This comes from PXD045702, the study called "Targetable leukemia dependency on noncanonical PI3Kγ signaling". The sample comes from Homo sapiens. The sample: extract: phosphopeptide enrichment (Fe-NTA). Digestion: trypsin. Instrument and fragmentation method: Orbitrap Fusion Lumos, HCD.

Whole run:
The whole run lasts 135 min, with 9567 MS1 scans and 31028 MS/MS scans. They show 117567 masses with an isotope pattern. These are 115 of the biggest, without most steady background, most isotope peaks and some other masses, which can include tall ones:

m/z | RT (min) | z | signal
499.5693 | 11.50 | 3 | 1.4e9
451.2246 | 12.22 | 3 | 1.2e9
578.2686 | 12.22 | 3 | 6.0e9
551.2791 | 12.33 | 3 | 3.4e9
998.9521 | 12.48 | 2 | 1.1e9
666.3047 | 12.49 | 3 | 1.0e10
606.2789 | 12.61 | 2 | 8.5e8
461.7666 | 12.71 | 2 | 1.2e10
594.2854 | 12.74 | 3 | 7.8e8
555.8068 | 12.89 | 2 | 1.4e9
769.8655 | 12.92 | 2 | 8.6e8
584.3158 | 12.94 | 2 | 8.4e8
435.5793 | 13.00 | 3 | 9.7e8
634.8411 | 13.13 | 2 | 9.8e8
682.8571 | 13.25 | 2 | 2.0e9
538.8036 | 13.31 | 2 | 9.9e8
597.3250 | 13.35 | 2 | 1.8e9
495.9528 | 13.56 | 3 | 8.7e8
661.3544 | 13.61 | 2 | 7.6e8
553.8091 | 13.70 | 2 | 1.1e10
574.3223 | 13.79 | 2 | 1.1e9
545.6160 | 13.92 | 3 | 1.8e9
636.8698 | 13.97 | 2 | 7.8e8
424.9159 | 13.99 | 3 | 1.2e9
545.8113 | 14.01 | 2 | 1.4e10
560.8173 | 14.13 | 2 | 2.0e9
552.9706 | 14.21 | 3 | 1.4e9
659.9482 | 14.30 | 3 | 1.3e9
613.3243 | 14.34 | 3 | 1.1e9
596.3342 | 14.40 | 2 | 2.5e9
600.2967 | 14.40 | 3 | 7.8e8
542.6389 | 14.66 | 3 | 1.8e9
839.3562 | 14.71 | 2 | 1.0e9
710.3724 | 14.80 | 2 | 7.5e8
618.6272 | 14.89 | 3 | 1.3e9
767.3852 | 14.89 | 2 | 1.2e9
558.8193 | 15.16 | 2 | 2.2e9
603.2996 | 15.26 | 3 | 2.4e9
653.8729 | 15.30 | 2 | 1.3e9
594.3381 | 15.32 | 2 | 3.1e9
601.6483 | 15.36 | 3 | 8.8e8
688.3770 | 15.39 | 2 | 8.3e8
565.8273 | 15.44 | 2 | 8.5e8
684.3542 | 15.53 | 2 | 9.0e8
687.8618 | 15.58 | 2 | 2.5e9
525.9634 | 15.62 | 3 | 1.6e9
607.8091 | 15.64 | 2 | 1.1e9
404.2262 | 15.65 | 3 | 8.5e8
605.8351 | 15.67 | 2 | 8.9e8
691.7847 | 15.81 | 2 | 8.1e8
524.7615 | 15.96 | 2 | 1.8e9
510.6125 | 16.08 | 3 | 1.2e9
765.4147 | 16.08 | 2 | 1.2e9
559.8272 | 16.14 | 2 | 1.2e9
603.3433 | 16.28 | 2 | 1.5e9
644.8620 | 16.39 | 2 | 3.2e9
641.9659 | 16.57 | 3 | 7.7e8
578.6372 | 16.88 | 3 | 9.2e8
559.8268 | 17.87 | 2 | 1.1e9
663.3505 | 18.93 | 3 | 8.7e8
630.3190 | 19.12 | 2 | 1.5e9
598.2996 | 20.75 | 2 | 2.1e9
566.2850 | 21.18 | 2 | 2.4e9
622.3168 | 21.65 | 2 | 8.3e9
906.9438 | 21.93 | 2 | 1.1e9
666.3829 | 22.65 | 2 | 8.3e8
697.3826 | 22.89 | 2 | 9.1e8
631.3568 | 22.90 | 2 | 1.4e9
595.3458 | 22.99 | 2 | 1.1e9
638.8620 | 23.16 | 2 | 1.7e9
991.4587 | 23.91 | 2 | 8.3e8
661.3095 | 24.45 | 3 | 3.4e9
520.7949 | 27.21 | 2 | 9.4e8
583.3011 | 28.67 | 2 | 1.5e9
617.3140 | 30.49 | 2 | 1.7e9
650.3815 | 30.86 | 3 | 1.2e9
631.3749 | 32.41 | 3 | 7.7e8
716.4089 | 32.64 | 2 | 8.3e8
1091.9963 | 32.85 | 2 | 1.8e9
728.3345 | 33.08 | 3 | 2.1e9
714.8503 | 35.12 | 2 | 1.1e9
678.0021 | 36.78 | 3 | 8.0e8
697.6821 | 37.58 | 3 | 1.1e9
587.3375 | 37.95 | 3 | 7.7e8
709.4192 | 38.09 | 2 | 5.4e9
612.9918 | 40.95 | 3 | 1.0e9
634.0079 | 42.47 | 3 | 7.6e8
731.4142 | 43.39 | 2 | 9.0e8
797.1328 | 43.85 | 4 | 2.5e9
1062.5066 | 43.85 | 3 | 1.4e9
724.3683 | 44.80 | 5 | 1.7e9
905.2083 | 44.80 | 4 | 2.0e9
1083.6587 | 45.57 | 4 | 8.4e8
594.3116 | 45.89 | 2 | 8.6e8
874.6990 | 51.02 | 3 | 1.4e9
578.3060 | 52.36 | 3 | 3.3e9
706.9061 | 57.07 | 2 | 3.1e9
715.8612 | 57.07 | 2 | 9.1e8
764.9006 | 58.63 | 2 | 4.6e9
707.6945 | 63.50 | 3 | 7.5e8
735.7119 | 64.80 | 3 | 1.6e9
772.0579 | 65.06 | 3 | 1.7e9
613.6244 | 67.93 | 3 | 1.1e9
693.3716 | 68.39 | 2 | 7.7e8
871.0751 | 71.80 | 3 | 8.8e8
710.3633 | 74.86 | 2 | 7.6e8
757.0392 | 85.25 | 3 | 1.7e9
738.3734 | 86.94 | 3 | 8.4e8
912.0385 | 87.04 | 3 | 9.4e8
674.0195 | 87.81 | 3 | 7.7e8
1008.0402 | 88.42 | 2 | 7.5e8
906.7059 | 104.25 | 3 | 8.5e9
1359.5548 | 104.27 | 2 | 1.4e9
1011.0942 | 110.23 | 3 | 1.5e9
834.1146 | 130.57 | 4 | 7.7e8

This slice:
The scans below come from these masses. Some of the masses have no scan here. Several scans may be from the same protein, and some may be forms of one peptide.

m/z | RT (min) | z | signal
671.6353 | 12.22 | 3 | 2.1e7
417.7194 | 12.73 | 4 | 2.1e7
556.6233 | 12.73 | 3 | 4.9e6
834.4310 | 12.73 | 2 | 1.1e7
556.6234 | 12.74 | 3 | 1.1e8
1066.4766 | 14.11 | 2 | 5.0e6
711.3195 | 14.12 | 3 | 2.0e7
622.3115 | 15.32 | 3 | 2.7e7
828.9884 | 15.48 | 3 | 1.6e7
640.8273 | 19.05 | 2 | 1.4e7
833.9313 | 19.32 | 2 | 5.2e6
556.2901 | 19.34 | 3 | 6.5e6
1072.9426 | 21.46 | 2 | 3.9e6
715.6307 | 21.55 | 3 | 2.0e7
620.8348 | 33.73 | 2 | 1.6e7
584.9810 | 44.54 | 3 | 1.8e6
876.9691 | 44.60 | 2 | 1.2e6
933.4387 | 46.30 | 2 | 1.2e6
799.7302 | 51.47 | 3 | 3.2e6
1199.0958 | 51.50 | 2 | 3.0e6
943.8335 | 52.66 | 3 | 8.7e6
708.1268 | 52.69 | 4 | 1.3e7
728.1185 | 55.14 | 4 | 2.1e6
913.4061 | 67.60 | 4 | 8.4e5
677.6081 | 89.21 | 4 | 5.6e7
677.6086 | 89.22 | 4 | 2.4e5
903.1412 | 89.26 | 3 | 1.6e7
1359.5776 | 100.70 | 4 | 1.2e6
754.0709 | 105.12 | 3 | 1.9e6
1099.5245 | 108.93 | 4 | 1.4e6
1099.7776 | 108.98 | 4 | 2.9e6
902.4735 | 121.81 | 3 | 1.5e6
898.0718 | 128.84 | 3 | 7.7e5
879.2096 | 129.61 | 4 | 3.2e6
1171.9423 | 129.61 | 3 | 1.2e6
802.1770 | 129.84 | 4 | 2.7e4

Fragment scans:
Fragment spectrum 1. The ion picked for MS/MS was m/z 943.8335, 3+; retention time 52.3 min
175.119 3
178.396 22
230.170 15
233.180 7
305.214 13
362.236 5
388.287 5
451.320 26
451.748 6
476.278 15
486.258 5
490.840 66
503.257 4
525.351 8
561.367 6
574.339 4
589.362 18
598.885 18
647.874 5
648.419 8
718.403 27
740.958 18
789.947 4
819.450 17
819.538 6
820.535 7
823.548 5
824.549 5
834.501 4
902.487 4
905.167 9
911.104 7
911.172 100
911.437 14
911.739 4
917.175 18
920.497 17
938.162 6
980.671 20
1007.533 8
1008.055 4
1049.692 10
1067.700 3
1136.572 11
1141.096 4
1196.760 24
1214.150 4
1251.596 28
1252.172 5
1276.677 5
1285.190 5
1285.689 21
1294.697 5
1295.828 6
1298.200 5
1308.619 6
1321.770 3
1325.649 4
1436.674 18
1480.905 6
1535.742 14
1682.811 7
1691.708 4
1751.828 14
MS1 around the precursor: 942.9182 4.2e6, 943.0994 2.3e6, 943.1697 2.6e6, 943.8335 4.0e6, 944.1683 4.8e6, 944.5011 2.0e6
Likeliest peptide: (tmtpro)-GNIETTSEDGQVFS(ph)PK(tmtpro)K(tmtpro), probability 99%
Explained peaks:
305.21,cleaved tag
362.24,b1+
451.32,y1+
476.28,b2+
490.84,y3++
525.35,y4-H3PO4++
561.37,a3+
574.34,y4++
589.36,b3+
598.89,y5-H3PO4++
647.87,y5++
648.42,y6-H3PO4++
718.40,b4+
740.96,y8-H3PO4++
789.95,y8++
819.45,b5+
902.49,b6-H2O+
911.17,parent-H3PO4+++
920.50,b6+
938.16,parent-NH3+++
980.67,y3+
1007.53,b7+
1049.69,y4-H3PO4+
1136.57,b8+
1141.10,b16-H3PO4++
1196.76,y5-H3PO4+
1251.60,b9+
1295.83,y6-H3PO4+
1308.62,b10+
1436.67,b11+
1480.91,y8-H3PO4+
1535.74,b12+
1682.81,b13+
1751.83,b14-H3PO4+

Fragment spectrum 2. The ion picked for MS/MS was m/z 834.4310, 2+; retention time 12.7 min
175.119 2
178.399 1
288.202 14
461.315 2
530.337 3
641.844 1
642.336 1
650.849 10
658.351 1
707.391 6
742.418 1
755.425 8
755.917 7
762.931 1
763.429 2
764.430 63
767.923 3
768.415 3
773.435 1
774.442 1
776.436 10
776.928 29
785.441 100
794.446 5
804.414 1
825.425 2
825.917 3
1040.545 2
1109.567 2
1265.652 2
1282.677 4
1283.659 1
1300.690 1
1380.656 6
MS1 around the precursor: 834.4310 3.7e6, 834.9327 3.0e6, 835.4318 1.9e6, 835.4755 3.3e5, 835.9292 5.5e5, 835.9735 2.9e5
Likeliest peptide: (tmtpro)-RS(ph)PERPTGDLR, probability 99%
Explained peaks:
175.12,y1+
288.20,y2+
461.32,b1+
530.34,b2-H3PO4+
641.84,b9-H3PO4++
658.35,y6+
785.44,parent-H3PO4++
825.43,parent-H2O++
825.92,parent-NH3++
1040.55,y9+
1109.57,y10-H3PO4+
1282.68,b9-H3PO4+
1380.66,b9+

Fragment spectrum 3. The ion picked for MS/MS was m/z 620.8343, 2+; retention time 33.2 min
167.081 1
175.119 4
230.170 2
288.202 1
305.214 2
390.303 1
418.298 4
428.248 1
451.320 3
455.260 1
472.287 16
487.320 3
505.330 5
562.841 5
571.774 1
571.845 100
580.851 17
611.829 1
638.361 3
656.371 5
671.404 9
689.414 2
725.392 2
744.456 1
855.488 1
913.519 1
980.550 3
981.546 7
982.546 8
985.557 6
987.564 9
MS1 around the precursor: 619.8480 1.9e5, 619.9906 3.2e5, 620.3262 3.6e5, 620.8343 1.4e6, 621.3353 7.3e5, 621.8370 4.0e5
Likeliest peptide: (tmtpro)-LSPS(ph)PSLR, probability 75%; alternatively (tmtpro)-LS(ph)PSPSLR, probability 25%
The site of the modification is ambiguous.
Explained peaks for the first candidate:
175.12,y1+
288.20,y2+
305.21,cleaved tag
390.30,a1+
418.30,b1+
455.26,y4-NH3+
472.29,y4+
487.32,b2-H2O+
505.33,b2+
571.85,parent-H3PO4++
611.83,parent-H2O++
638.36,y6-H3PO4+
671.40,b4-H3PO4+
725.39,y7-H3PO4+
855.49,b6-H3PO4+

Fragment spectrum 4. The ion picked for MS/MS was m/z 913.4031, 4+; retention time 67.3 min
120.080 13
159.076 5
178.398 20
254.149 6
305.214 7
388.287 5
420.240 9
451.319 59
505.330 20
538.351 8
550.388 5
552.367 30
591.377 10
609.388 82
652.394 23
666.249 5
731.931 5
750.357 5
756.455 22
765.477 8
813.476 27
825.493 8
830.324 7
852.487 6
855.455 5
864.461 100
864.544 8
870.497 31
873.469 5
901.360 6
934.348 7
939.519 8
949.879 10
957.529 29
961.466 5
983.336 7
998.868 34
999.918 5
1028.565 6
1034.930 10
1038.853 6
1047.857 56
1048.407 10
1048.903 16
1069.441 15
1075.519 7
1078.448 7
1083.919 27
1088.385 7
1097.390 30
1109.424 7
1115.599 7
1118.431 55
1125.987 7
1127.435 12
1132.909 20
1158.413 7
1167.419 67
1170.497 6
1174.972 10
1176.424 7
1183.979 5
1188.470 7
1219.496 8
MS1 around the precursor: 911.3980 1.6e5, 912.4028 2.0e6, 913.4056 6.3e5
Likeliest peptide: (tmtpro)-DS(ph)QDASAEQS(ph)DHDDEVASLASASGGFGTK(tmtpro), probability 60%; alternatively (tmtpro)-DSQDAS(ph)AEQS(ph)DHDDEVASLASASGGFGTK(tmtpro), probability 20%; alternatively (tmtpro)-DS(ph)QDAS(ph)AEQSDHDDEVASLASASGGFGTK(tmtpro), probability 5%
The site of the modification is ambiguous.
Explained peaks for the first candidate:
120.08,imm(F)
159.08,AS internal
305.21,cleaved tag
420.24,b1+
451.32,y1+
552.37,y2+
591.38,y3-H2O+
609.39,y3+
756.46,y4+
813.48,y5+
830.32,b4+
852.49,y6-H2O+
870.50,y6+
901.36,b5+
934.35,b14-H3PO4++
939.52,y7-H2O+
957.53,y7+
983.34,b14++
998.87,b15-H3PO4++
1028.57,y8+
1038.85,b15-H2O++
1047.86,b15++
1048.41,b16-H3PO4++
1048.90,b16-H3PO4++ iso1
1075.52,y19-H2O++
1083.92,b17-H3PO4++
1088.39,b16-H2O++
1097.39,b16++
1115.60,y9+
1127.44,b18-H3PO4++
1132.91,b17++
1167.42,b18-H2O++
1176.42,b18++
1183.98,b19-H3PO4++
1188.47,b8+
1219.50,b20-H3PO4++

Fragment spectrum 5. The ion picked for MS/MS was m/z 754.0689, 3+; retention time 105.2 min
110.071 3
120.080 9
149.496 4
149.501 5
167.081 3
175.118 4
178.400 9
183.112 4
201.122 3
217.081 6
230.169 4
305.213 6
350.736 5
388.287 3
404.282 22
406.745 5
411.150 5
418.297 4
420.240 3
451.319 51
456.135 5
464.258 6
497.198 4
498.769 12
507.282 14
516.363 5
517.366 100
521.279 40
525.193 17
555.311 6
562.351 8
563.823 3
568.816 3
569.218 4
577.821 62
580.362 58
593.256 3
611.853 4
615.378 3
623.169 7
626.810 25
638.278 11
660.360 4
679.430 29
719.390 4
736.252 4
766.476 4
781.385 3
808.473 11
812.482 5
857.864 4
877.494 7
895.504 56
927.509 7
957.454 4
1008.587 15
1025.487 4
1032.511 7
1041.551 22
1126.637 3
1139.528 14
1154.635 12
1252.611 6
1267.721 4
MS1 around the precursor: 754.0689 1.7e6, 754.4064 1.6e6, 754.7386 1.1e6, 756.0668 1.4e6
Likeliest peptide: (tmtpro)-VIPS(ph)EDNLISEVEK(tmtpro), probability 99%
Explained peaks:
183.11,IS-H2O internal
201.12,IS internal
217.08,SE internal
305.21,cleaved tag
404.28,b1+
451.32,y1+
517.37,b2+
562.35,y2-H2O+
580.36,y2+
623.17,PS(ph)EDN internal
679.43,y3+
736.25,PS(ph)EDNL internal
808.47,y4+
812.48,b5-H3PO4+
877.49,y5-H2O+
895.50,y5+
927.51,b6-H3PO4+
1008.59,y6+
1025.49,b6+
1041.55,b7-H3PO4+
1139.53,b7+
1154.64,b8-H3PO4+
1252.61,b8+
1267.72,b9-H3PO4+

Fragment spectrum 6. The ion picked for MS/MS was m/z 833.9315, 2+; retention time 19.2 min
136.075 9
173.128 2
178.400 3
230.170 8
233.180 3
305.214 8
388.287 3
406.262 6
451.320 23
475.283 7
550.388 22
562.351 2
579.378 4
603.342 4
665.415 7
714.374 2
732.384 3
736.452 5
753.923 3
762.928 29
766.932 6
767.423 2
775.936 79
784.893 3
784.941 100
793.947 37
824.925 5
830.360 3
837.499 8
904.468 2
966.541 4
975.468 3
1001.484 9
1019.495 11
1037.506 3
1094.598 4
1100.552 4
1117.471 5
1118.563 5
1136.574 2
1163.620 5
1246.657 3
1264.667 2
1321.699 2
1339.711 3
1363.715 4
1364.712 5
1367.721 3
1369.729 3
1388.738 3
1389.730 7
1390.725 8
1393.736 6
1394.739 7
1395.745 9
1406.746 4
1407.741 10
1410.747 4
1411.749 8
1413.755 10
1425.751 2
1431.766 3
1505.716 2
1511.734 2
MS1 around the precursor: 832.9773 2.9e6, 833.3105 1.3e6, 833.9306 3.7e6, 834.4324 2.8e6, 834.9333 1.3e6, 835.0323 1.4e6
Likeliest peptide: (tmtpro)-TS(ph)QETADVK(tmtpro), probability 99%
Explained peaks:
305.21,cleaved tag
406.26,b1+
451.32,y1+
475.28,b2-H3PO4+
550.39,y2+
603.34,b3-H3PO4+
665.42,y3+
732.38,b4-H3PO4+
736.45,y4+
784.94,parent-H3PO4++
824.93,parent-H2O++
830.36,b4+
837.50,y5+
904.47,b6-H3PO4+
966.54,y6+
1019.50,b7-H3PO4+
1094.60,y7+
1117.47,b7+
1118.56,b8-H3PO4+
1163.62,y8-H3PO4+

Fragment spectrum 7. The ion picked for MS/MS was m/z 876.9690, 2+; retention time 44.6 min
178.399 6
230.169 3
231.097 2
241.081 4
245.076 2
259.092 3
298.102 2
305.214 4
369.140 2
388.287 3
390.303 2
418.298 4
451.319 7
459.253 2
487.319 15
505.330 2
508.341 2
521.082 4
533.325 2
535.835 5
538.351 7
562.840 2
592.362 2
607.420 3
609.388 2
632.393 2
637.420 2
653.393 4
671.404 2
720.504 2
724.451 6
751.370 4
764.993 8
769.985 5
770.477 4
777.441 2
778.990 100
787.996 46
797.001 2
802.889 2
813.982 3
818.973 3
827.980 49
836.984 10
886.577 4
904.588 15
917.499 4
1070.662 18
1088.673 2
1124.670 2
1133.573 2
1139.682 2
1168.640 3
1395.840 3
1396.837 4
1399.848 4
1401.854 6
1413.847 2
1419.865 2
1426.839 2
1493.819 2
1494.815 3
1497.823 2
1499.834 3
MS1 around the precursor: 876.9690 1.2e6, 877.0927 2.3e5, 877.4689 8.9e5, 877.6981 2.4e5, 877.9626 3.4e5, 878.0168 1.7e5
Likeliest peptide: (tmtpro)-LS(ph)PS(ph)PSLRK(tmtpro), probability 98%
Explained peaks:
305.21,cleaved tag
390.30,a1+
418.30,b1+
451.32,y1+
487.32,b2-H3PO4+
535.84,y7-H3PO4++
607.42,y2+
720.50,y3+
751.37,b4-H3PO4+
827.98,parent-H3PO4++
886.58,y5-H2O+
904.59,y5+
1070.66,y7-H3PO4+
1168.64,y7+

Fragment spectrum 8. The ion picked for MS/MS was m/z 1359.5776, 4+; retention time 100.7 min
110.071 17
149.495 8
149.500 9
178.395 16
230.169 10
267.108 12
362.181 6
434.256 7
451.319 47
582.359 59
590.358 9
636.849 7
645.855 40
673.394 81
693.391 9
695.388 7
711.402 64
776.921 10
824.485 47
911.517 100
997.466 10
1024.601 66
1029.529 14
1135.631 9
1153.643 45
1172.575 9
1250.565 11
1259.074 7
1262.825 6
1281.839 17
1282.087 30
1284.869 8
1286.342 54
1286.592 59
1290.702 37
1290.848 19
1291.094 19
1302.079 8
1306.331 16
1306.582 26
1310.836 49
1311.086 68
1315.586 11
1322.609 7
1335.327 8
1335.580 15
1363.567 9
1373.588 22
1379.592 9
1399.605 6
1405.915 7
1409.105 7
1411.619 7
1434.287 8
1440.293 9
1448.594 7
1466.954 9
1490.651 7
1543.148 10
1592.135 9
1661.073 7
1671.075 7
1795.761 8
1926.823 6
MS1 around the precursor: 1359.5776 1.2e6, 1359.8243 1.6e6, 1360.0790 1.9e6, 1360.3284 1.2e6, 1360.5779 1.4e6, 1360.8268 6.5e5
Likeliest peptide: (tmtpro)-ERT(ph)PES(ph)EEENVEWETNRDDS(ph)DNGDINYDYVHELSLEMK(tmtpro), probability 50%; alternatively (tmtpro)-ERT(ph)PES(ph)EEENVEWET(ph)NRDDSDNGDINYDYVHELSLEMK(tmtpro), probability 20%; alternatively (tmtpro)-ERT(ph)PESEEENVEWET(ph)NRDDS(ph)DNGDINYDYVHELSLEMK(tmtpro), probability 10%; alternatively none of these, probability 20%
The site of the modification is ambiguous.
Explained peaks for the first candidate:
110.07,imm(H)
267.11,HE internal
434.26,b1+
451.32,y1+
582.36,y2+
590.36,b2+
636.85,y8-H2O++
645.86,y8++
673.39,b3-H3PO4+
693.39,y3-H2O+
695.39,y9++
711.40,y3+
776.92,y10++
824.49,y4+
911.52,y5+
997.47,b5+
1024.60,y6+
1029.53,y14++
1135.63,y7-H2O+
1153.64,y7+
1172.58,y17++
1290.70,y8+
1795.76,b12-H3PO4+

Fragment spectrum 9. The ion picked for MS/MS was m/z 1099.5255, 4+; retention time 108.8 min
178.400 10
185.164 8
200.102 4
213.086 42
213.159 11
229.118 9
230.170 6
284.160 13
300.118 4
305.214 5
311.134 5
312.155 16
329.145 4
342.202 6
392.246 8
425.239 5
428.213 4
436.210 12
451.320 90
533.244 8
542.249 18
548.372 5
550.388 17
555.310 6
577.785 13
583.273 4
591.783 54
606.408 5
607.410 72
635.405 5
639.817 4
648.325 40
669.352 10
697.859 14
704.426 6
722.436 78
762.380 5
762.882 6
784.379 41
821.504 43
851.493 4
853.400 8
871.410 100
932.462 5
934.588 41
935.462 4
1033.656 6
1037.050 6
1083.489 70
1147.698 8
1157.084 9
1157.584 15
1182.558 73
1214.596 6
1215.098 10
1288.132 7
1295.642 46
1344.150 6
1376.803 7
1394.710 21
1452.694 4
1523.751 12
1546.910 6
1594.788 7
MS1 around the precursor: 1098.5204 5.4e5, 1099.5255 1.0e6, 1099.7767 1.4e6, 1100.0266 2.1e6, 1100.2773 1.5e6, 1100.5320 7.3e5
Likeliest peptide: (tmtpro)-SYNDSPDVIVEAQFDGS(ph)DSEDGHGITQNVLVDGVK(tmtpro), probability 50%; alternatively (tmtpro)-SYNDSPDVIVEAQFDGSDS(ph)EDGHGITQNVLVDGVK(tmtpro), probability 45%
The site of the modification is ambiguous.
Explained peaks for the first candidate:
185.16,VI-CO internal
200.10,AQ internal
213.09,PD internal
213.16,VI internal
229.12,VE internal
300.12,DSP internal
305.21,cleaved tag
311.13,EAQ-H2O internal
312.16,PDV internal
329.15,EAQ internal
342.20,IVE internal
392.25,b1+
425.24,PDVI internal
428.21,VEAQ internal
451.32,y1+
550.39,y2+
555.31,b2+
607.41,y3+
669.35,b3+
704.43,y4-H2O+
722.44,y4+
784.38,b4+
821.50,y5+
853.40,b5-H2O+
871.41,b5+
934.59,y6+
1033.66,y7+
1083.49,b7+
1147.70,y8+
1157.08,y20-H3PO4++
1157.58,y20-H3PO4++ iso1
1182.56,b8+
1214.60,y21-H3PO4++
1215.10,y21-H3PO4++ iso1
1288.13,y22-H3PO4++
1295.64,b9+
1376.80,y10+
1394.71,b10+
1523.75,b11+
1546.91,y12+
1594.79,b12+

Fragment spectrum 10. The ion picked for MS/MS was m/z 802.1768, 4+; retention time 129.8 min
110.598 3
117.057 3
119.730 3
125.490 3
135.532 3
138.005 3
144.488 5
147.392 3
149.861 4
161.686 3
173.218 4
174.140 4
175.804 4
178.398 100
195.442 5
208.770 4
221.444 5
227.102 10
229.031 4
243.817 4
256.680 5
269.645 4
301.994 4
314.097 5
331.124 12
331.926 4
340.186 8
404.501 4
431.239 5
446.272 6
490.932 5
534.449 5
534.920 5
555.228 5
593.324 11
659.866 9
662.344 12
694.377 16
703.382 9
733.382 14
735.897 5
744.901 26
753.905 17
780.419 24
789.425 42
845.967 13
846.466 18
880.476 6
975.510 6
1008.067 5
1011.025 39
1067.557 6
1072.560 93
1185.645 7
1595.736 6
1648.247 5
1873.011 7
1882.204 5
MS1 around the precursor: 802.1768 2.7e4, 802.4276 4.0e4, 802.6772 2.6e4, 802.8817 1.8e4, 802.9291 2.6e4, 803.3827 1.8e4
Likeliest peptide: (tmtpro)-TRSPDVISSASTALSQDIPEIASEALSR, probability 90%
Explained peaks:
227.10,PE internal
331.12,SQD internal
340.19,IPE internal
431.24,b5++
446.27,y4+
593.32,y11++
659.87,b10++
662.34,y6+
694.38,b11-H2O++
703.38,b11++
733.38,y7+
744.90,b12-H2O++
753.91,b12++
780.42,b13-H2O++
789.43,b13++
845.97,b14++
846.47,y8+
880.48,b15-H2O++
975.51,y9+
1011.03,b17++
1067.56,b18++
1072.56,y10+
1185.65,y11+

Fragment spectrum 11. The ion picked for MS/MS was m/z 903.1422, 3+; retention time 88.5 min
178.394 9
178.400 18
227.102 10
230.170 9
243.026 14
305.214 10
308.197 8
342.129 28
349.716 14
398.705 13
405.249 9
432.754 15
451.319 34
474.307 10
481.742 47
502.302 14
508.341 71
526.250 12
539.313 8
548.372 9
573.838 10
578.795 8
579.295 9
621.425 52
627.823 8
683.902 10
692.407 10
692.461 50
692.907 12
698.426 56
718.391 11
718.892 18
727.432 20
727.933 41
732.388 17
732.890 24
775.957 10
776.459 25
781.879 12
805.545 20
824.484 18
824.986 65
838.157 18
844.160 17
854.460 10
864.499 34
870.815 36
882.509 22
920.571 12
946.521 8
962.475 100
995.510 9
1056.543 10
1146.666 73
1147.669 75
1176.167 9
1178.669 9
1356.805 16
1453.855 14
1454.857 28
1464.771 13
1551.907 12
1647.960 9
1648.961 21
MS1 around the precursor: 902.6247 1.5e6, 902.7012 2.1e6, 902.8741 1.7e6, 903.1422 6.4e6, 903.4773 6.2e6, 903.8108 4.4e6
Likeliest peptide: (tmtpro)-GPRT(ph)PS(ph)PPPPIPEDIALGK(tmtpro), probability 99%
Explained peaks:
227.10,PE internal
305.21,cleaved tag
308.20,b3++
342.13,PED internal
349.72,b4-H3PO4++
398.71,b4++
405.25,PPPI internal
451.32,y1+
481.74,b6-H3PO4++
502.30,PPPPI internal
508.34,y2+
526.25,PEDIA internal
573.84,y8++
578.80,b8-H3PO4++
579.30,b8-H3PO4++ iso1
621.43,y3+
692.46,y4+
698.43,b4-H3PO4+
727.43,y11++
732.39,b11-H3PO4++
732.89,b11-H3PO4++ iso1
775.96,y12++
805.55,y5+
824.48,y13++
920.57,y6+
962.48,b6-H3PO4+
1146.67,y8+
1147.67,y8+ iso1
1356.81,y10+
1453.86,y11+
1647.96,y13+

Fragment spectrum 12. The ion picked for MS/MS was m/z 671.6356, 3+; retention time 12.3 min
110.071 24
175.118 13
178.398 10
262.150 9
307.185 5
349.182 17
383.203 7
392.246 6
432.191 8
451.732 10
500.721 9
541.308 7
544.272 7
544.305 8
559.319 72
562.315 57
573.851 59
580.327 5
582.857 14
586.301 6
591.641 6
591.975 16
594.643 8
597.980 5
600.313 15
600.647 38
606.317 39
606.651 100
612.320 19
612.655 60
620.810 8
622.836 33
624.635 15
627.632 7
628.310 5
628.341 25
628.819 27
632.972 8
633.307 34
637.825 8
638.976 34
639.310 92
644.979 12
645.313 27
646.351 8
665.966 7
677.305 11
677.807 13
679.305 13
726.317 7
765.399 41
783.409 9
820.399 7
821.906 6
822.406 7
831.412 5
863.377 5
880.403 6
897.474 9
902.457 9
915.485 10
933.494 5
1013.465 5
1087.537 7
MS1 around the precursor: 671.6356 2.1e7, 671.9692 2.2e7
Likeliest peptide: (tmtpro)-STS(ph)PAGQHHS(ph)PISSR, probability 90%; alternatively (tmtpro)-ST(ph)SPAGQHHS(ph)PISSR, probability 5%
The site of the modification is ambiguous.
Explained peaks for the first candidate:
110.07,imm(H)
175.12,y1+
262.15,y2+
349.18,y3+
383.20,y7-H3PO4++
392.25,b1+
432.19,y7++
451.73,y8-H3PO4++
500.72,y8++
541.31,y5-H2O+
544.27,y10-H3PO4++
559.32,y5+
562.32,b3-H3PO4+
628.34,y6-H3PO4+
638.98,parent-H3PO4+++
677.31,y12++
677.81,y12++ iso1
726.32,y6+
765.40,y7-H3PO4+
863.38,y7+
902.46,y8-H3PO4+
915.49,b7-H3PO4+
1013.47,b7+
1087.54,y10-H3PO4+

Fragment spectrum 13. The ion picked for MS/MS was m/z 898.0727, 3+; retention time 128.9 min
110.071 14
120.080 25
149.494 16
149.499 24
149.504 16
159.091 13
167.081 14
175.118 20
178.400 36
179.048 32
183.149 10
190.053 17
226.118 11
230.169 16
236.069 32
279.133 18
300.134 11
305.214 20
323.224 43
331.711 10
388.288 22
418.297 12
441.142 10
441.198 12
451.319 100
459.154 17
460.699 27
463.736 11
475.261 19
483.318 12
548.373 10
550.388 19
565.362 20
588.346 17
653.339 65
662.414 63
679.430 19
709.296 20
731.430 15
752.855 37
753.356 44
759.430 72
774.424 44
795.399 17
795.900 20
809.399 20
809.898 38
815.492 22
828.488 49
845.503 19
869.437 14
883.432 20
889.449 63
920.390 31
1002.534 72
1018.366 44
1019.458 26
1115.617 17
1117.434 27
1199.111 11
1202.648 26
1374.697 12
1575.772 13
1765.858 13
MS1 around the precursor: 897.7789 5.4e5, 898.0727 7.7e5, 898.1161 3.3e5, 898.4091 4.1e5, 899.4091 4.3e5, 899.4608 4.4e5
Likeliest peptide: (tmtpro)-GGDS(ph)SDDVSNGDSIIDWLNSVR, probability 60%; alternatively (tmtpro)-GGDSS(ph)DDVSNGDSIIDWLNSVR, probability 35%
The site of the modification is ambiguous.
Explained peaks for the first candidate:
159.09,imm(W)
175.12,y1+
305.21,cleaved tag
475.26,y4+
588.35,y5+
774.42,y6+
889.45,y7+
920.39,b7-H3PO4+
1002.53,y8+
1018.37,b7+
1019.46,b8-H3PO4+
1115.62,y9+
1117.43,b8+
1202.65,y10+
1374.70,y12+
1575.77,y14+

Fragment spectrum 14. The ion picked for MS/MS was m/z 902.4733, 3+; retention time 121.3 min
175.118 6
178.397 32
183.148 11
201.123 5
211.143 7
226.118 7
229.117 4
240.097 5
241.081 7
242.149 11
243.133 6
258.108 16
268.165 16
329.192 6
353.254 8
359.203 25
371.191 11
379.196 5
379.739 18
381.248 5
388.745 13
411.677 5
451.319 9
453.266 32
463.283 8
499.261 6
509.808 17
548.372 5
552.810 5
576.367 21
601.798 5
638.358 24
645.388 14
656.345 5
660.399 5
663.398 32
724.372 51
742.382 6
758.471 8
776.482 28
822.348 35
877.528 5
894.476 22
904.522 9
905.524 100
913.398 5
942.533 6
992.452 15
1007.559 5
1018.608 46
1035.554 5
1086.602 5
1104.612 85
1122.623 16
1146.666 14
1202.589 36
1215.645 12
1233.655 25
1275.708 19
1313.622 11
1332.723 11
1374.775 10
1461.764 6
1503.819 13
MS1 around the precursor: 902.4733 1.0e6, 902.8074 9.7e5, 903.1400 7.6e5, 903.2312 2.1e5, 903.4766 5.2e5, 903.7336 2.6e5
Likeliest peptide: (tmtpro)-SALSLELQEVEPLGLPQAS(ph)PSR, probability 99%
Explained peaks:
175.12,y1+
183.15,PL-CO internal
201.12,LS internal
211.14,PL internal
226.12,PQ internal
229.12,EV internal
240.10,QE-H2O internal
242.15,LQ internal
243.13,LE internal
258.11,QE internal
268.17,PLG internal
359.20,y3+
371.19,ELQ internal
381.25,PLGL internal
411.68,y7++
463.28,b2+
499.26,y5-H3PO4+
548.37,a3+
552.81,y11-H3PO4++
576.37,b3+
601.80,y11++
645.39,b4-H2O+
663.40,b4+
724.37,y7-H3PO4+
758.47,b5-H2O+
776.48,b5+
822.35,y7+
877.53,a6+
894.48,y9-H3PO4+
905.52,b6+
992.45,y9+
1007.56,y10-H3PO4+
1018.61,b7+
1104.61,y11-H3PO4+
1146.67,b8+
1202.59,y11+
1233.66,y12-H3PO4+
1275.71,b9+
1313.62,y12-H2O+
1332.72,y13-H3PO4+
1374.78,b10+
1461.76,y14-H3PO4+
1503.82,b11+

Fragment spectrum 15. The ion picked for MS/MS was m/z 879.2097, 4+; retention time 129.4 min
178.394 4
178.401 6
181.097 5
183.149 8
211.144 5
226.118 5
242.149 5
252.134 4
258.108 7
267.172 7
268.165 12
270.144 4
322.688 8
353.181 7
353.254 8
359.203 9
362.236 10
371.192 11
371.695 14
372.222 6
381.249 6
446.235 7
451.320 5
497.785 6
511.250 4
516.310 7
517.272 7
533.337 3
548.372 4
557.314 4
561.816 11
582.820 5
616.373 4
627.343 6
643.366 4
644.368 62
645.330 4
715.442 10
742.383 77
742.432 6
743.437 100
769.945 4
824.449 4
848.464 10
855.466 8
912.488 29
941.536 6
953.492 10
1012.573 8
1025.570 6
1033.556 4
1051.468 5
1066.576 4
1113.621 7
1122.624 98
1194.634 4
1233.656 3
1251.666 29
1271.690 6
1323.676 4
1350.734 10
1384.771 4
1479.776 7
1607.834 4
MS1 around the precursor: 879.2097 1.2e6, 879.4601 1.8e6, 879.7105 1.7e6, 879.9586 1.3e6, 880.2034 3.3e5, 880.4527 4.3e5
Relative to scan 14, this peptide measures about 808.41 Da heavier. Recurring here: scan 14's y3+. Moved by the same mass: scan 14's b2+ to 1271.69 (b11+ here), b3+ to 1384.77 (b12+ here).
Likeliest peptide: (tmtpro)-GPGQVPTATSALS(ph)LELQEVEPLGLPQASPSR, probability 95%
Explained peaks:
183.15,PL-CO internal
211.14,PL internal
226.12,PQ internal
242.15,LQ internal
252.13,PTA-H2O internal
258.11,QE internal
268.17,PLG internal
270.14,PTA internal
353.18,ELQ-H2O internal
359.20,y3+
362.24,b1+
371.19,ELQ internal
371.70,y7++
381.25,PLGL internal
446.24,y4+
516.31,b3+
517.27,y5+
561.82,y11++
616.37,a4+
627.34,b4-NH3+
644.37,b4+
645.33,y6+
715.44,a5+
742.38,y7+
743.44,b5+
855.47,y8+
912.49,y9+
941.54,b7+
1012.57,b8+
1025.57,y10+
1113.62,b9+
1122.62,y11+
1233.66,y12-H2O+
1251.67,y12+
1271.69,b11+
1350.73,y13+
1384.77,b12+
1479.78,y14+
1607.83,y15+

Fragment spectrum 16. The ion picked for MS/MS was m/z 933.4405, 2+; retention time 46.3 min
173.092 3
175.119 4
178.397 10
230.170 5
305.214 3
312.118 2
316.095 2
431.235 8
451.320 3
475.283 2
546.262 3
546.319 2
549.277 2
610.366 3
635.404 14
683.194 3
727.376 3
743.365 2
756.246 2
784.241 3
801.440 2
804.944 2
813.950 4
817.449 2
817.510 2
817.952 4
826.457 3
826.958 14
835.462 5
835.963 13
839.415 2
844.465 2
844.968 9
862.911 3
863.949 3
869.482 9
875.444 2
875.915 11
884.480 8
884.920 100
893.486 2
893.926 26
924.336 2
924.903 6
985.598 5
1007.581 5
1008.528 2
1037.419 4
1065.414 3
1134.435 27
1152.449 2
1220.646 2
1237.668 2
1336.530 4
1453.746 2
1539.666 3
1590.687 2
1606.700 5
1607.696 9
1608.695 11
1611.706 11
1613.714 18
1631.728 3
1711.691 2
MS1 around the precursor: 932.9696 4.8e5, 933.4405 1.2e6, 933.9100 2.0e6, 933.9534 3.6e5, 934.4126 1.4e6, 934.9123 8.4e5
Likeliest peptide: (tmtpro)-TS(ph)AVSS(ph)PLLDQQR, probability 45%; alternatively (tmtpro)-T(ph)SAVSS(ph)PLLDQQR, probability 25%; alternatively (tmtpro)-TS(ph)AVS(ph)SPLLDQQR, probability 10%; alternatively (tmtpro)-T(ph)SAVS(ph)SPLLDQQR, probability 5%
The site of the modification is ambiguous.
Explained peaks for the first candidate:
175.12,y1+
305.21,cleaved tag
431.24,y3+
475.28,b2-H3PO4+
546.26,y4+
546.32,b3-H3PO4+
743.37,b4+
869.48,y7+

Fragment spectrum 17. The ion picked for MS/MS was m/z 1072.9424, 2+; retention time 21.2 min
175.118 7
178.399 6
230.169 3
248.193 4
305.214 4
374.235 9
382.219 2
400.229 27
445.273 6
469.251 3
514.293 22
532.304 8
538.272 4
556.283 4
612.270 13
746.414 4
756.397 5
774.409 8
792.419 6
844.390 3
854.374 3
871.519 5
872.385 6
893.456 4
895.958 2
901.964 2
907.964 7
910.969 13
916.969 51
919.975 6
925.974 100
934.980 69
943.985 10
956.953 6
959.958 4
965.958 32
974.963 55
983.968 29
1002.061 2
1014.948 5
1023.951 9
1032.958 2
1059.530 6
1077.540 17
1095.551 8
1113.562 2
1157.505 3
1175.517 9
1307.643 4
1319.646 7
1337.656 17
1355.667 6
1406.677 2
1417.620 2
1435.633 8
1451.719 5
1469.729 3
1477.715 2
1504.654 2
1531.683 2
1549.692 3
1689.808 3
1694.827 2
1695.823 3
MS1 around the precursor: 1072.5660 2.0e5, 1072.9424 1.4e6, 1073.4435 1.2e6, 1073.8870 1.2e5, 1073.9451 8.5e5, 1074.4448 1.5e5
Likeliest peptide: (tmtpro)-S(ph)AS(ph)PYPSHSLSS(ph)PQR, probability 95%
Explained peaks:
175.12,y1+
305.21,cleaved tag
382.22,y3-H2O+
400.23,y3+
445.27,b2-H3PO4+
469.25,y4-H3PO4+
556.28,y5-H3PO4+
612.27,b3-H3PO4+
756.40,y7-H3PO4+
854.37,y7+
872.39,b5-H3PO4+
893.46,y8-H3PO4+
1023.95,parent-H3PO4++
1077.54,y10-H3PO4+
1157.51,y10-H2O+
1175.52,y10+
1337.66,y12-H3PO4+
1417.62,y12-H2O+
1435.63,y12+
1504.65,y13-H3PO4+

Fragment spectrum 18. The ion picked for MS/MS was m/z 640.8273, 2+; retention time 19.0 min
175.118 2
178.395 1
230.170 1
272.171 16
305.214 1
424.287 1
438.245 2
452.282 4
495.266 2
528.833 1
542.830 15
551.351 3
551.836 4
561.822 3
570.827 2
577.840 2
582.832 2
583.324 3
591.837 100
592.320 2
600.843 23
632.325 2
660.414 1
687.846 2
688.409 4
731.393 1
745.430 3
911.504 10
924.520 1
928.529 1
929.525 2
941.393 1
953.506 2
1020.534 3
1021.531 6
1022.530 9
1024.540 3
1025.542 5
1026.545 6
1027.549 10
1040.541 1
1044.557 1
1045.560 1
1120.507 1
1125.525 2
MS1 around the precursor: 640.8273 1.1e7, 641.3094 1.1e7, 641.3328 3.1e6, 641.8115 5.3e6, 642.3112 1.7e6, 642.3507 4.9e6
Likeliest peptide: (tmtpro)-FVHGPS(ph)PR, probability 99%
Explained peaks:
175.12,y1+
272.17,y2+
305.21,cleaved tag
424.29,a1+
438.25,y4-H3PO4+
452.28,b1+
495.27,y5-H3PO4+
551.35,b2+
591.84,parent-H3PO4++
660.41,a3+
688.41,b3+
731.39,y7-H3PO4+
745.43,b4+
911.50,b6-H3PO4+

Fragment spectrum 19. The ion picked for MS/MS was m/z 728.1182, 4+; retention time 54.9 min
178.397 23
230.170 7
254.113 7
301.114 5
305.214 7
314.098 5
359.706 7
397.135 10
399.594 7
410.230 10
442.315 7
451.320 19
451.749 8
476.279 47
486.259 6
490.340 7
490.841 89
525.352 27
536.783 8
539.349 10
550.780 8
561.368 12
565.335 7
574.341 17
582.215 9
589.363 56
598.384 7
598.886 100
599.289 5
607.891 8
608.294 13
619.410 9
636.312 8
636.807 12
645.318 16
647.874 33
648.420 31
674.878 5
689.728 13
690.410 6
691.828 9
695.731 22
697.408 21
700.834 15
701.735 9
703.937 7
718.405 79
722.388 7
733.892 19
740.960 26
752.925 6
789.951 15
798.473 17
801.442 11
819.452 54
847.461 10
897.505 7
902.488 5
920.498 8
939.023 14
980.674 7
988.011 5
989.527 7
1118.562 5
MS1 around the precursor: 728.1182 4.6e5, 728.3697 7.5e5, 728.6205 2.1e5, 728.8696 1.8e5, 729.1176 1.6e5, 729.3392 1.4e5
Relative to scan 1, the neutral mass is about 79.97 Da heavier. Shared peaks include scan 1's b5+, b6+, y1+, y3+, y3++, y4++, y5++ and y8++.
Likeliest peptide: (tmtpro)-GNIETTS(ph)EDGQVFS(ph)PK(tmtpro)K(tmtpro), probability 85%; alternatively (tmtpro)-GNIETT(ph)SEDGQVFS(ph)PK(tmtpro)K(tmtpro), probability 10%
The site of the modification is ambiguous.
Explained peaks for the first candidate:
301.11,DGQ internal
305.21,cleaved tag
442.32,y2++
451.32,y1+
476.28,b2+
490.84,y3++
525.35,y4-H3PO4++
561.37,a3+
565.34,y4-H2O++
574.34,y4++
589.36,b3+
598.89,y5-H3PO4++
647.87,y5++
648.42,y6-H3PO4++
690.41,a4+
697.41,y6++
718.41,b4+
740.96,y8-H3PO4++
752.93,y7-NH3++
789.95,y8++
798.47,y9-H3PO4++
801.44,b5-H2O+
819.45,b5+
847.46,y9++
902.49,b6-H2O+
920.50,b6+
980.67,y3+
989.53,b7-H3PO4+
1118.56,b8-H3PO4+

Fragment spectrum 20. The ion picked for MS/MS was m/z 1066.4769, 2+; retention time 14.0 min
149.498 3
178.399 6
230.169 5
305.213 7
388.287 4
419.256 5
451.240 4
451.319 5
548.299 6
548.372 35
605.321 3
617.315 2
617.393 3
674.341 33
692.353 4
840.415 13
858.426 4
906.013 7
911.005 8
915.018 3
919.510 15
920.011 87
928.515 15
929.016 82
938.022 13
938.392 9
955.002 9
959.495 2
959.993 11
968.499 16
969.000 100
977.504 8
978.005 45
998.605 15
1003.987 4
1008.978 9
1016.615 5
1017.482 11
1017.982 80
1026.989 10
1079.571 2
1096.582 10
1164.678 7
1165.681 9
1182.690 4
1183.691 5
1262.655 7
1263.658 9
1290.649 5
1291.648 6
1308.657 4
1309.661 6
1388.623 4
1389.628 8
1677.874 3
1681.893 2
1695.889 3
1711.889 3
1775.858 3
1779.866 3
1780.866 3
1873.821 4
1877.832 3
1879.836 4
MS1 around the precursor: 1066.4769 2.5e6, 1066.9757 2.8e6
Likeliest peptide: (tmtpro)-NEGS(ph)PS(ph)PRQS(ph)PK(tmtpro), probability 98%
Explained peaks:
305.21,cleaved tag
419.26,b1+
451.32,y1+
548.30,b2+
548.37,y2+
605.32,b3+
617.39,y3-H3PO4+
674.34,b4-H3PO4+
938.39,b6-H3PO4+
998.61,y6-H3PO4+
1017.48,parent-H3PO4++
1096.58,y6+
1262.66,y8-H3PO4+
1263.66,y8-H3PO4+ iso1

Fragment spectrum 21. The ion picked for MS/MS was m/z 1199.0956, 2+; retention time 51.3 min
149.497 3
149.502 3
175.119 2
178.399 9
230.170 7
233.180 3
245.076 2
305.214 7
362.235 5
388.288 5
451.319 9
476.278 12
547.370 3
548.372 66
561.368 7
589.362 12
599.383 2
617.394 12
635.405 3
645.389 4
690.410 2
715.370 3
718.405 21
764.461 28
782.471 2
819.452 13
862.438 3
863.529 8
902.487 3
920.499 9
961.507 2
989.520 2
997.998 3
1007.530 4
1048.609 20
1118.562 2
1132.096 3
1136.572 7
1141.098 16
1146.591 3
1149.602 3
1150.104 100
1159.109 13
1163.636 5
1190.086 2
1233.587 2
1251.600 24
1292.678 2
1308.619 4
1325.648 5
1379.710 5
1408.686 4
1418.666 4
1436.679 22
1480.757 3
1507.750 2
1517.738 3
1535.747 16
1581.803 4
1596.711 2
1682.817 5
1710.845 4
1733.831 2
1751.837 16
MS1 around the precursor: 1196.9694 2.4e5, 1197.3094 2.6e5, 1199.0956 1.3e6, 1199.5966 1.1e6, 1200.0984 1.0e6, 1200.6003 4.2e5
Compared with scan 1, the neutral mass is about 432.30 Da lighter. Recurring here: scan 1's b7+, b8+, b9+, b10+, b11+, b12+, b13+ and y1+. Shifted by that mass: scan 1's y3+ to 548.37 (y2+ here).
Likeliest peptide: (tmtpro)-GNIETTSEDGQVFS(ph)PK(tmtpro), probability 99%
Explained peaks:
245.08,ED internal
305.21,cleaved tag
362.24,b1+
451.32,y1+
476.28,b2+
548.37,y2+
561.37,a3+
589.36,b3+
617.39,y3-H3PO4+
690.41,a4+
715.37,y3+
718.41,b4+
764.46,y4-H3PO4+
819.45,b5+
862.44,y4+
863.53,y5-H3PO4+
902.49,b6-H2O+
920.50,b6+
961.51,y5+
989.52,b7-H2O+
1007.53,b7+
1048.61,y7-H3PO4+
1118.56,b8-H2O+
1136.57,b8+
1146.59,y7+
1150.10,parent-H3PO4++
1163.64,y8-H3PO4+
1190.09,parent-H2O++
1233.59,b9-H2O+
1251.60,b9+
1292.68,y9-H3PO4+
1308.62,b10+
1379.71,y10-H3PO4+
1408.69,a11+
1418.67,b11-H2O+
1436.68,b11+
1480.76,y11-H3PO4+
1507.75,a12+
1517.74,b12-H2O+
1535.75,b12+
1581.80,y12-H3PO4+
1682.82,b13+
1710.85,y13-H3PO4+
1751.84,b14-H3PO4+

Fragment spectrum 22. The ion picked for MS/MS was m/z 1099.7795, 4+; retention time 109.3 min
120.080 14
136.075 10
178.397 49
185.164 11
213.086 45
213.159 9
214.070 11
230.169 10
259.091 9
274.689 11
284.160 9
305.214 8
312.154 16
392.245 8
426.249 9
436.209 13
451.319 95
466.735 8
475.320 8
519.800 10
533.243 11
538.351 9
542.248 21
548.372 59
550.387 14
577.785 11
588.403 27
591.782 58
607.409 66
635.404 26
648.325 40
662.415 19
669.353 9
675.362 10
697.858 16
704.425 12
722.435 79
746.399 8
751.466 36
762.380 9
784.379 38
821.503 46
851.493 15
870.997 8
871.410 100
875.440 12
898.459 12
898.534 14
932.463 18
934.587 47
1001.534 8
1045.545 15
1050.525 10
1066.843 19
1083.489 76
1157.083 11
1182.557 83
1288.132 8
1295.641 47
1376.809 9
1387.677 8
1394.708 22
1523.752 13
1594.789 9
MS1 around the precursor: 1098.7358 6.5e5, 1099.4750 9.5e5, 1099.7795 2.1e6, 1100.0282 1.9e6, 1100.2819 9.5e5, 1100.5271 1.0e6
Likeliest peptide: (tmtpro)-SYNDSPDVIVEAQFDGS(ph)DSEDGHGITQNVLVDGVK(tmtpro) selected as M+1, probability 50%; alternatively (tmtpro)-SYNDSPDVIVEAQFDGSDS(ph)EDGHGITQNVLVDGVK(tmtpro) selected as M+1, probability 45%
The site of the modification is ambiguous.
Explained peaks for the first candidate:
120.08,imm(F)
136.08,imm(Y)
185.16,VI-CO internal
213.09,PD internal
213.16,VI internal
305.21,cleaved tag
312.15,PDV internal
392.25,b1+
451.32,y1+
550.39,y2+
607.41,y3+
669.35,b3+
704.43,y4-H2O+
722.44,y4+
784.38,b4+
821.50,y5+
871.00,y14++
871.41,b5+
934.59,y6+
1083.49,b7+
1157.08,y20-H3PO4++
1182.56,b8+
1288.13,y22-H3PO4++
1295.64,b9+
1376.81,y10+
1387.68,y24-H3PO4++
1394.71,b10+
1523.75,b11+
1594.79,b12+

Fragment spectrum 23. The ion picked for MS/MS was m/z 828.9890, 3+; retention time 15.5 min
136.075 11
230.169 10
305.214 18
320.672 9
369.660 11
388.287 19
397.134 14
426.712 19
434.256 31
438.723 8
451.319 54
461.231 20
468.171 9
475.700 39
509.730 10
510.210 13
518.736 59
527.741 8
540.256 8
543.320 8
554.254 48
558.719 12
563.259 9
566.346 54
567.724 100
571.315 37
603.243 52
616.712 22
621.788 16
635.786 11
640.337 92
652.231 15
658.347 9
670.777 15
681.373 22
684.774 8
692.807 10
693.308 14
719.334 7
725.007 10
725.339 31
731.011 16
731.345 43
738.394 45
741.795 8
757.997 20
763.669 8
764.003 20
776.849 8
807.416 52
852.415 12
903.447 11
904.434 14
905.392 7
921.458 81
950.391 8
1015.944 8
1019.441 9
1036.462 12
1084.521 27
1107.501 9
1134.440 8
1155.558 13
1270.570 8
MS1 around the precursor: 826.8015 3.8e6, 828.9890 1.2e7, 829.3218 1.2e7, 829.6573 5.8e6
Likeliest peptide: unidentified

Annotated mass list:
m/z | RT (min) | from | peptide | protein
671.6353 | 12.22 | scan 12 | (tmtpro)-STS(ph)PAGQHHS(ph)PISSR (site uncertain) | ZC3H13
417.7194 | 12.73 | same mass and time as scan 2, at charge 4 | (tmtpro)-RS(ph)PERPTGDLR | ZC3H13
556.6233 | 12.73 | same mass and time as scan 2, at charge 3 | (tmtpro)-RS(ph)PERPTGDLR | ZC3H13
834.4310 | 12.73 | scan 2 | (tmtpro)-RS(ph)PERPTGDLR | ZC3H13
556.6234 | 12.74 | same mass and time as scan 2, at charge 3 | (tmtpro)-RS(ph)PERPTGDLR | ZC3H13
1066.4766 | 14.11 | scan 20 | (tmtpro)-NEGS(ph)PS(ph)PRQS(ph)PK(tmtpro) | ZC3H13
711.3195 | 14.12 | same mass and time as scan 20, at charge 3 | (tmtpro)-NEGS(ph)PS(ph)PRQS(ph)PK(tmtpro) | ZC3H13
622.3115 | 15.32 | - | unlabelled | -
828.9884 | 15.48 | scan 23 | unlabelled | -
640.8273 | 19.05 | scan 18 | (tmtpro)-FVHGPS(ph)PR | ZC3H13
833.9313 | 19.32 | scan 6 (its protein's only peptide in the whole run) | (tmtpro)-TS(ph)QETADVK(tmtpro) | NUP93 (rests on one peptide)
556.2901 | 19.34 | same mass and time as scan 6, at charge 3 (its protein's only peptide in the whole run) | (tmtpro)-TS(ph)QETADVK(tmtpro) | NUP93 (rests on one peptide)
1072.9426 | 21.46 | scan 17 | (tmtpro)-S(ph)AS(ph)PYPSHSLSS(ph)PQR | ZC3H13
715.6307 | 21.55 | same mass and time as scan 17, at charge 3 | (tmtpro)-S(ph)AS(ph)PYPSHSLSS(ph)PQR | ZC3H13
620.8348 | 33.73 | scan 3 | (tmtpro)-LSPS(ph)PSLR (site uncertain) | ZC3H13
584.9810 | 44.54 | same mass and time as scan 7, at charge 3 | (tmtpro)-LS(ph)PS(ph)PSLRK(tmtpro) | ZC3H13
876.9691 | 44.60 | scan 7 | (tmtpro)-LS(ph)PS(ph)PSLRK(tmtpro) | ZC3H13
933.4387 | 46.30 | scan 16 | (tmtpro)-TS(ph)AVSS(ph)PLLDQQR (site uncertain) | ZC3H13
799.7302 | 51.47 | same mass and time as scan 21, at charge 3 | (tmtpro)-GNIETTSEDGQVFS(ph)PK(tmtpro) | ZC3H13
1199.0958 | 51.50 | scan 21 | (tmtpro)-GNIETTSEDGQVFS(ph)PK(tmtpro) | ZC3H13
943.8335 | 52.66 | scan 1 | (tmtpro)-GNIETTSEDGQVFS(ph)PK(tmtpro)K(tmtpro) | ZC3H13
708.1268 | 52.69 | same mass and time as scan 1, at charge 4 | (tmtpro)-GNIETTSEDGQVFS(ph)PK(tmtpro)K(tmtpro) | ZC3H13
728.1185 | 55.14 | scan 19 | (tmtpro)-GNIETTS(ph)EDGQVFS(ph)PK(tmtpro)K(tmtpro) (site uncertain) | ZC3H13
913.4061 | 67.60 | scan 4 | (tmtpro)-DS(ph)QDASAEQS(ph)DHDDEVASLASASGGFGTK(tmtpro) (site uncertain) | EDC4
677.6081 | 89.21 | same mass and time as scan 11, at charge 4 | (tmtpro)-GPRT(ph)PS(ph)PPPPIPEDIALGK(tmtpro) | ZC3H13
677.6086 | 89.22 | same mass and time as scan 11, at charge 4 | (tmtpro)-GPRT(ph)PS(ph)PPPPIPEDIALGK(tmtpro) | ZC3H13
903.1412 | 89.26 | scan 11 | (tmtpro)-GPRT(ph)PS(ph)PPPPIPEDIALGK(tmtpro) | ZC3H13
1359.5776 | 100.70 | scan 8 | (tmtpro)-ERT(ph)PES(ph)EEENVEWETNRDDS(ph)DNGDINYDYVHELSLEMK(tmtpro) (only a guess) | ZC3H13, if the peptide is right
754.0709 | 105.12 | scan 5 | (tmtpro)-VIPS(ph)EDNLISEVEK(tmtpro) | LPIN2
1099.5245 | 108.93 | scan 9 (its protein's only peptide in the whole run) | (tmtpro)-SYNDSPDVIVEAQFDGS(ph)DSEDGHGITQNVLVDGVK(tmtpro) (site uncertain) | DIS3L2 (rests on one peptide)
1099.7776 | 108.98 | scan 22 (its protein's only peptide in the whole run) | (tmtpro)-SYNDSPDVIVEAQFDGS(ph)DSEDGHGITQNVLVDGVK(tmtpro) selected as M+1 (site uncertain) | DIS3L2 (rests on one peptide)
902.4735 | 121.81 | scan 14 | (tmtpro)-SALSLELQEVEPLGLPQAS(ph)PSR | EDC4
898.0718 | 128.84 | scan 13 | (tmtpro)-GGDS(ph)SDDVSNGDSIIDWLNSVR (site uncertain) | RLIM
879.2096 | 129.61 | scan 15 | (tmtpro)-GPGQVPTATSALS(ph)LELQEVEPLGLPQASPSR | EDC4
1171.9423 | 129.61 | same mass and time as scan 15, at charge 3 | (tmtpro)-GPGQVPTATSALS(ph)LELQEVEPLGLPQASPSR | EDC4
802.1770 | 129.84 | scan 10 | (tmtpro)-TRSPDVISSASTALSQDIPEIASEALSR | EDC4

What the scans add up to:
- Scans 1, 2, 3, 7, 11, 12, 16, 17, 18, 19, 20 and 21: 11 peptides of Zinc finger CCCH domain-containing protein 13 (ZC3H13, Q5T200). These scans cover residues 59-66, 76-86, 206-214, 237-249, 260-278, 316-330, 370-384, 828-839 and 980-996 of its 1668 residues. Scan 8 may belong here too.
- Scans 4, 10, 14 and 15: 4 peptides of Enhancer of mRNA-decapping protein 4 (EDC4, Q6P2E9). These scans cover residues 696-754 and 870-898 of its 1401 residues.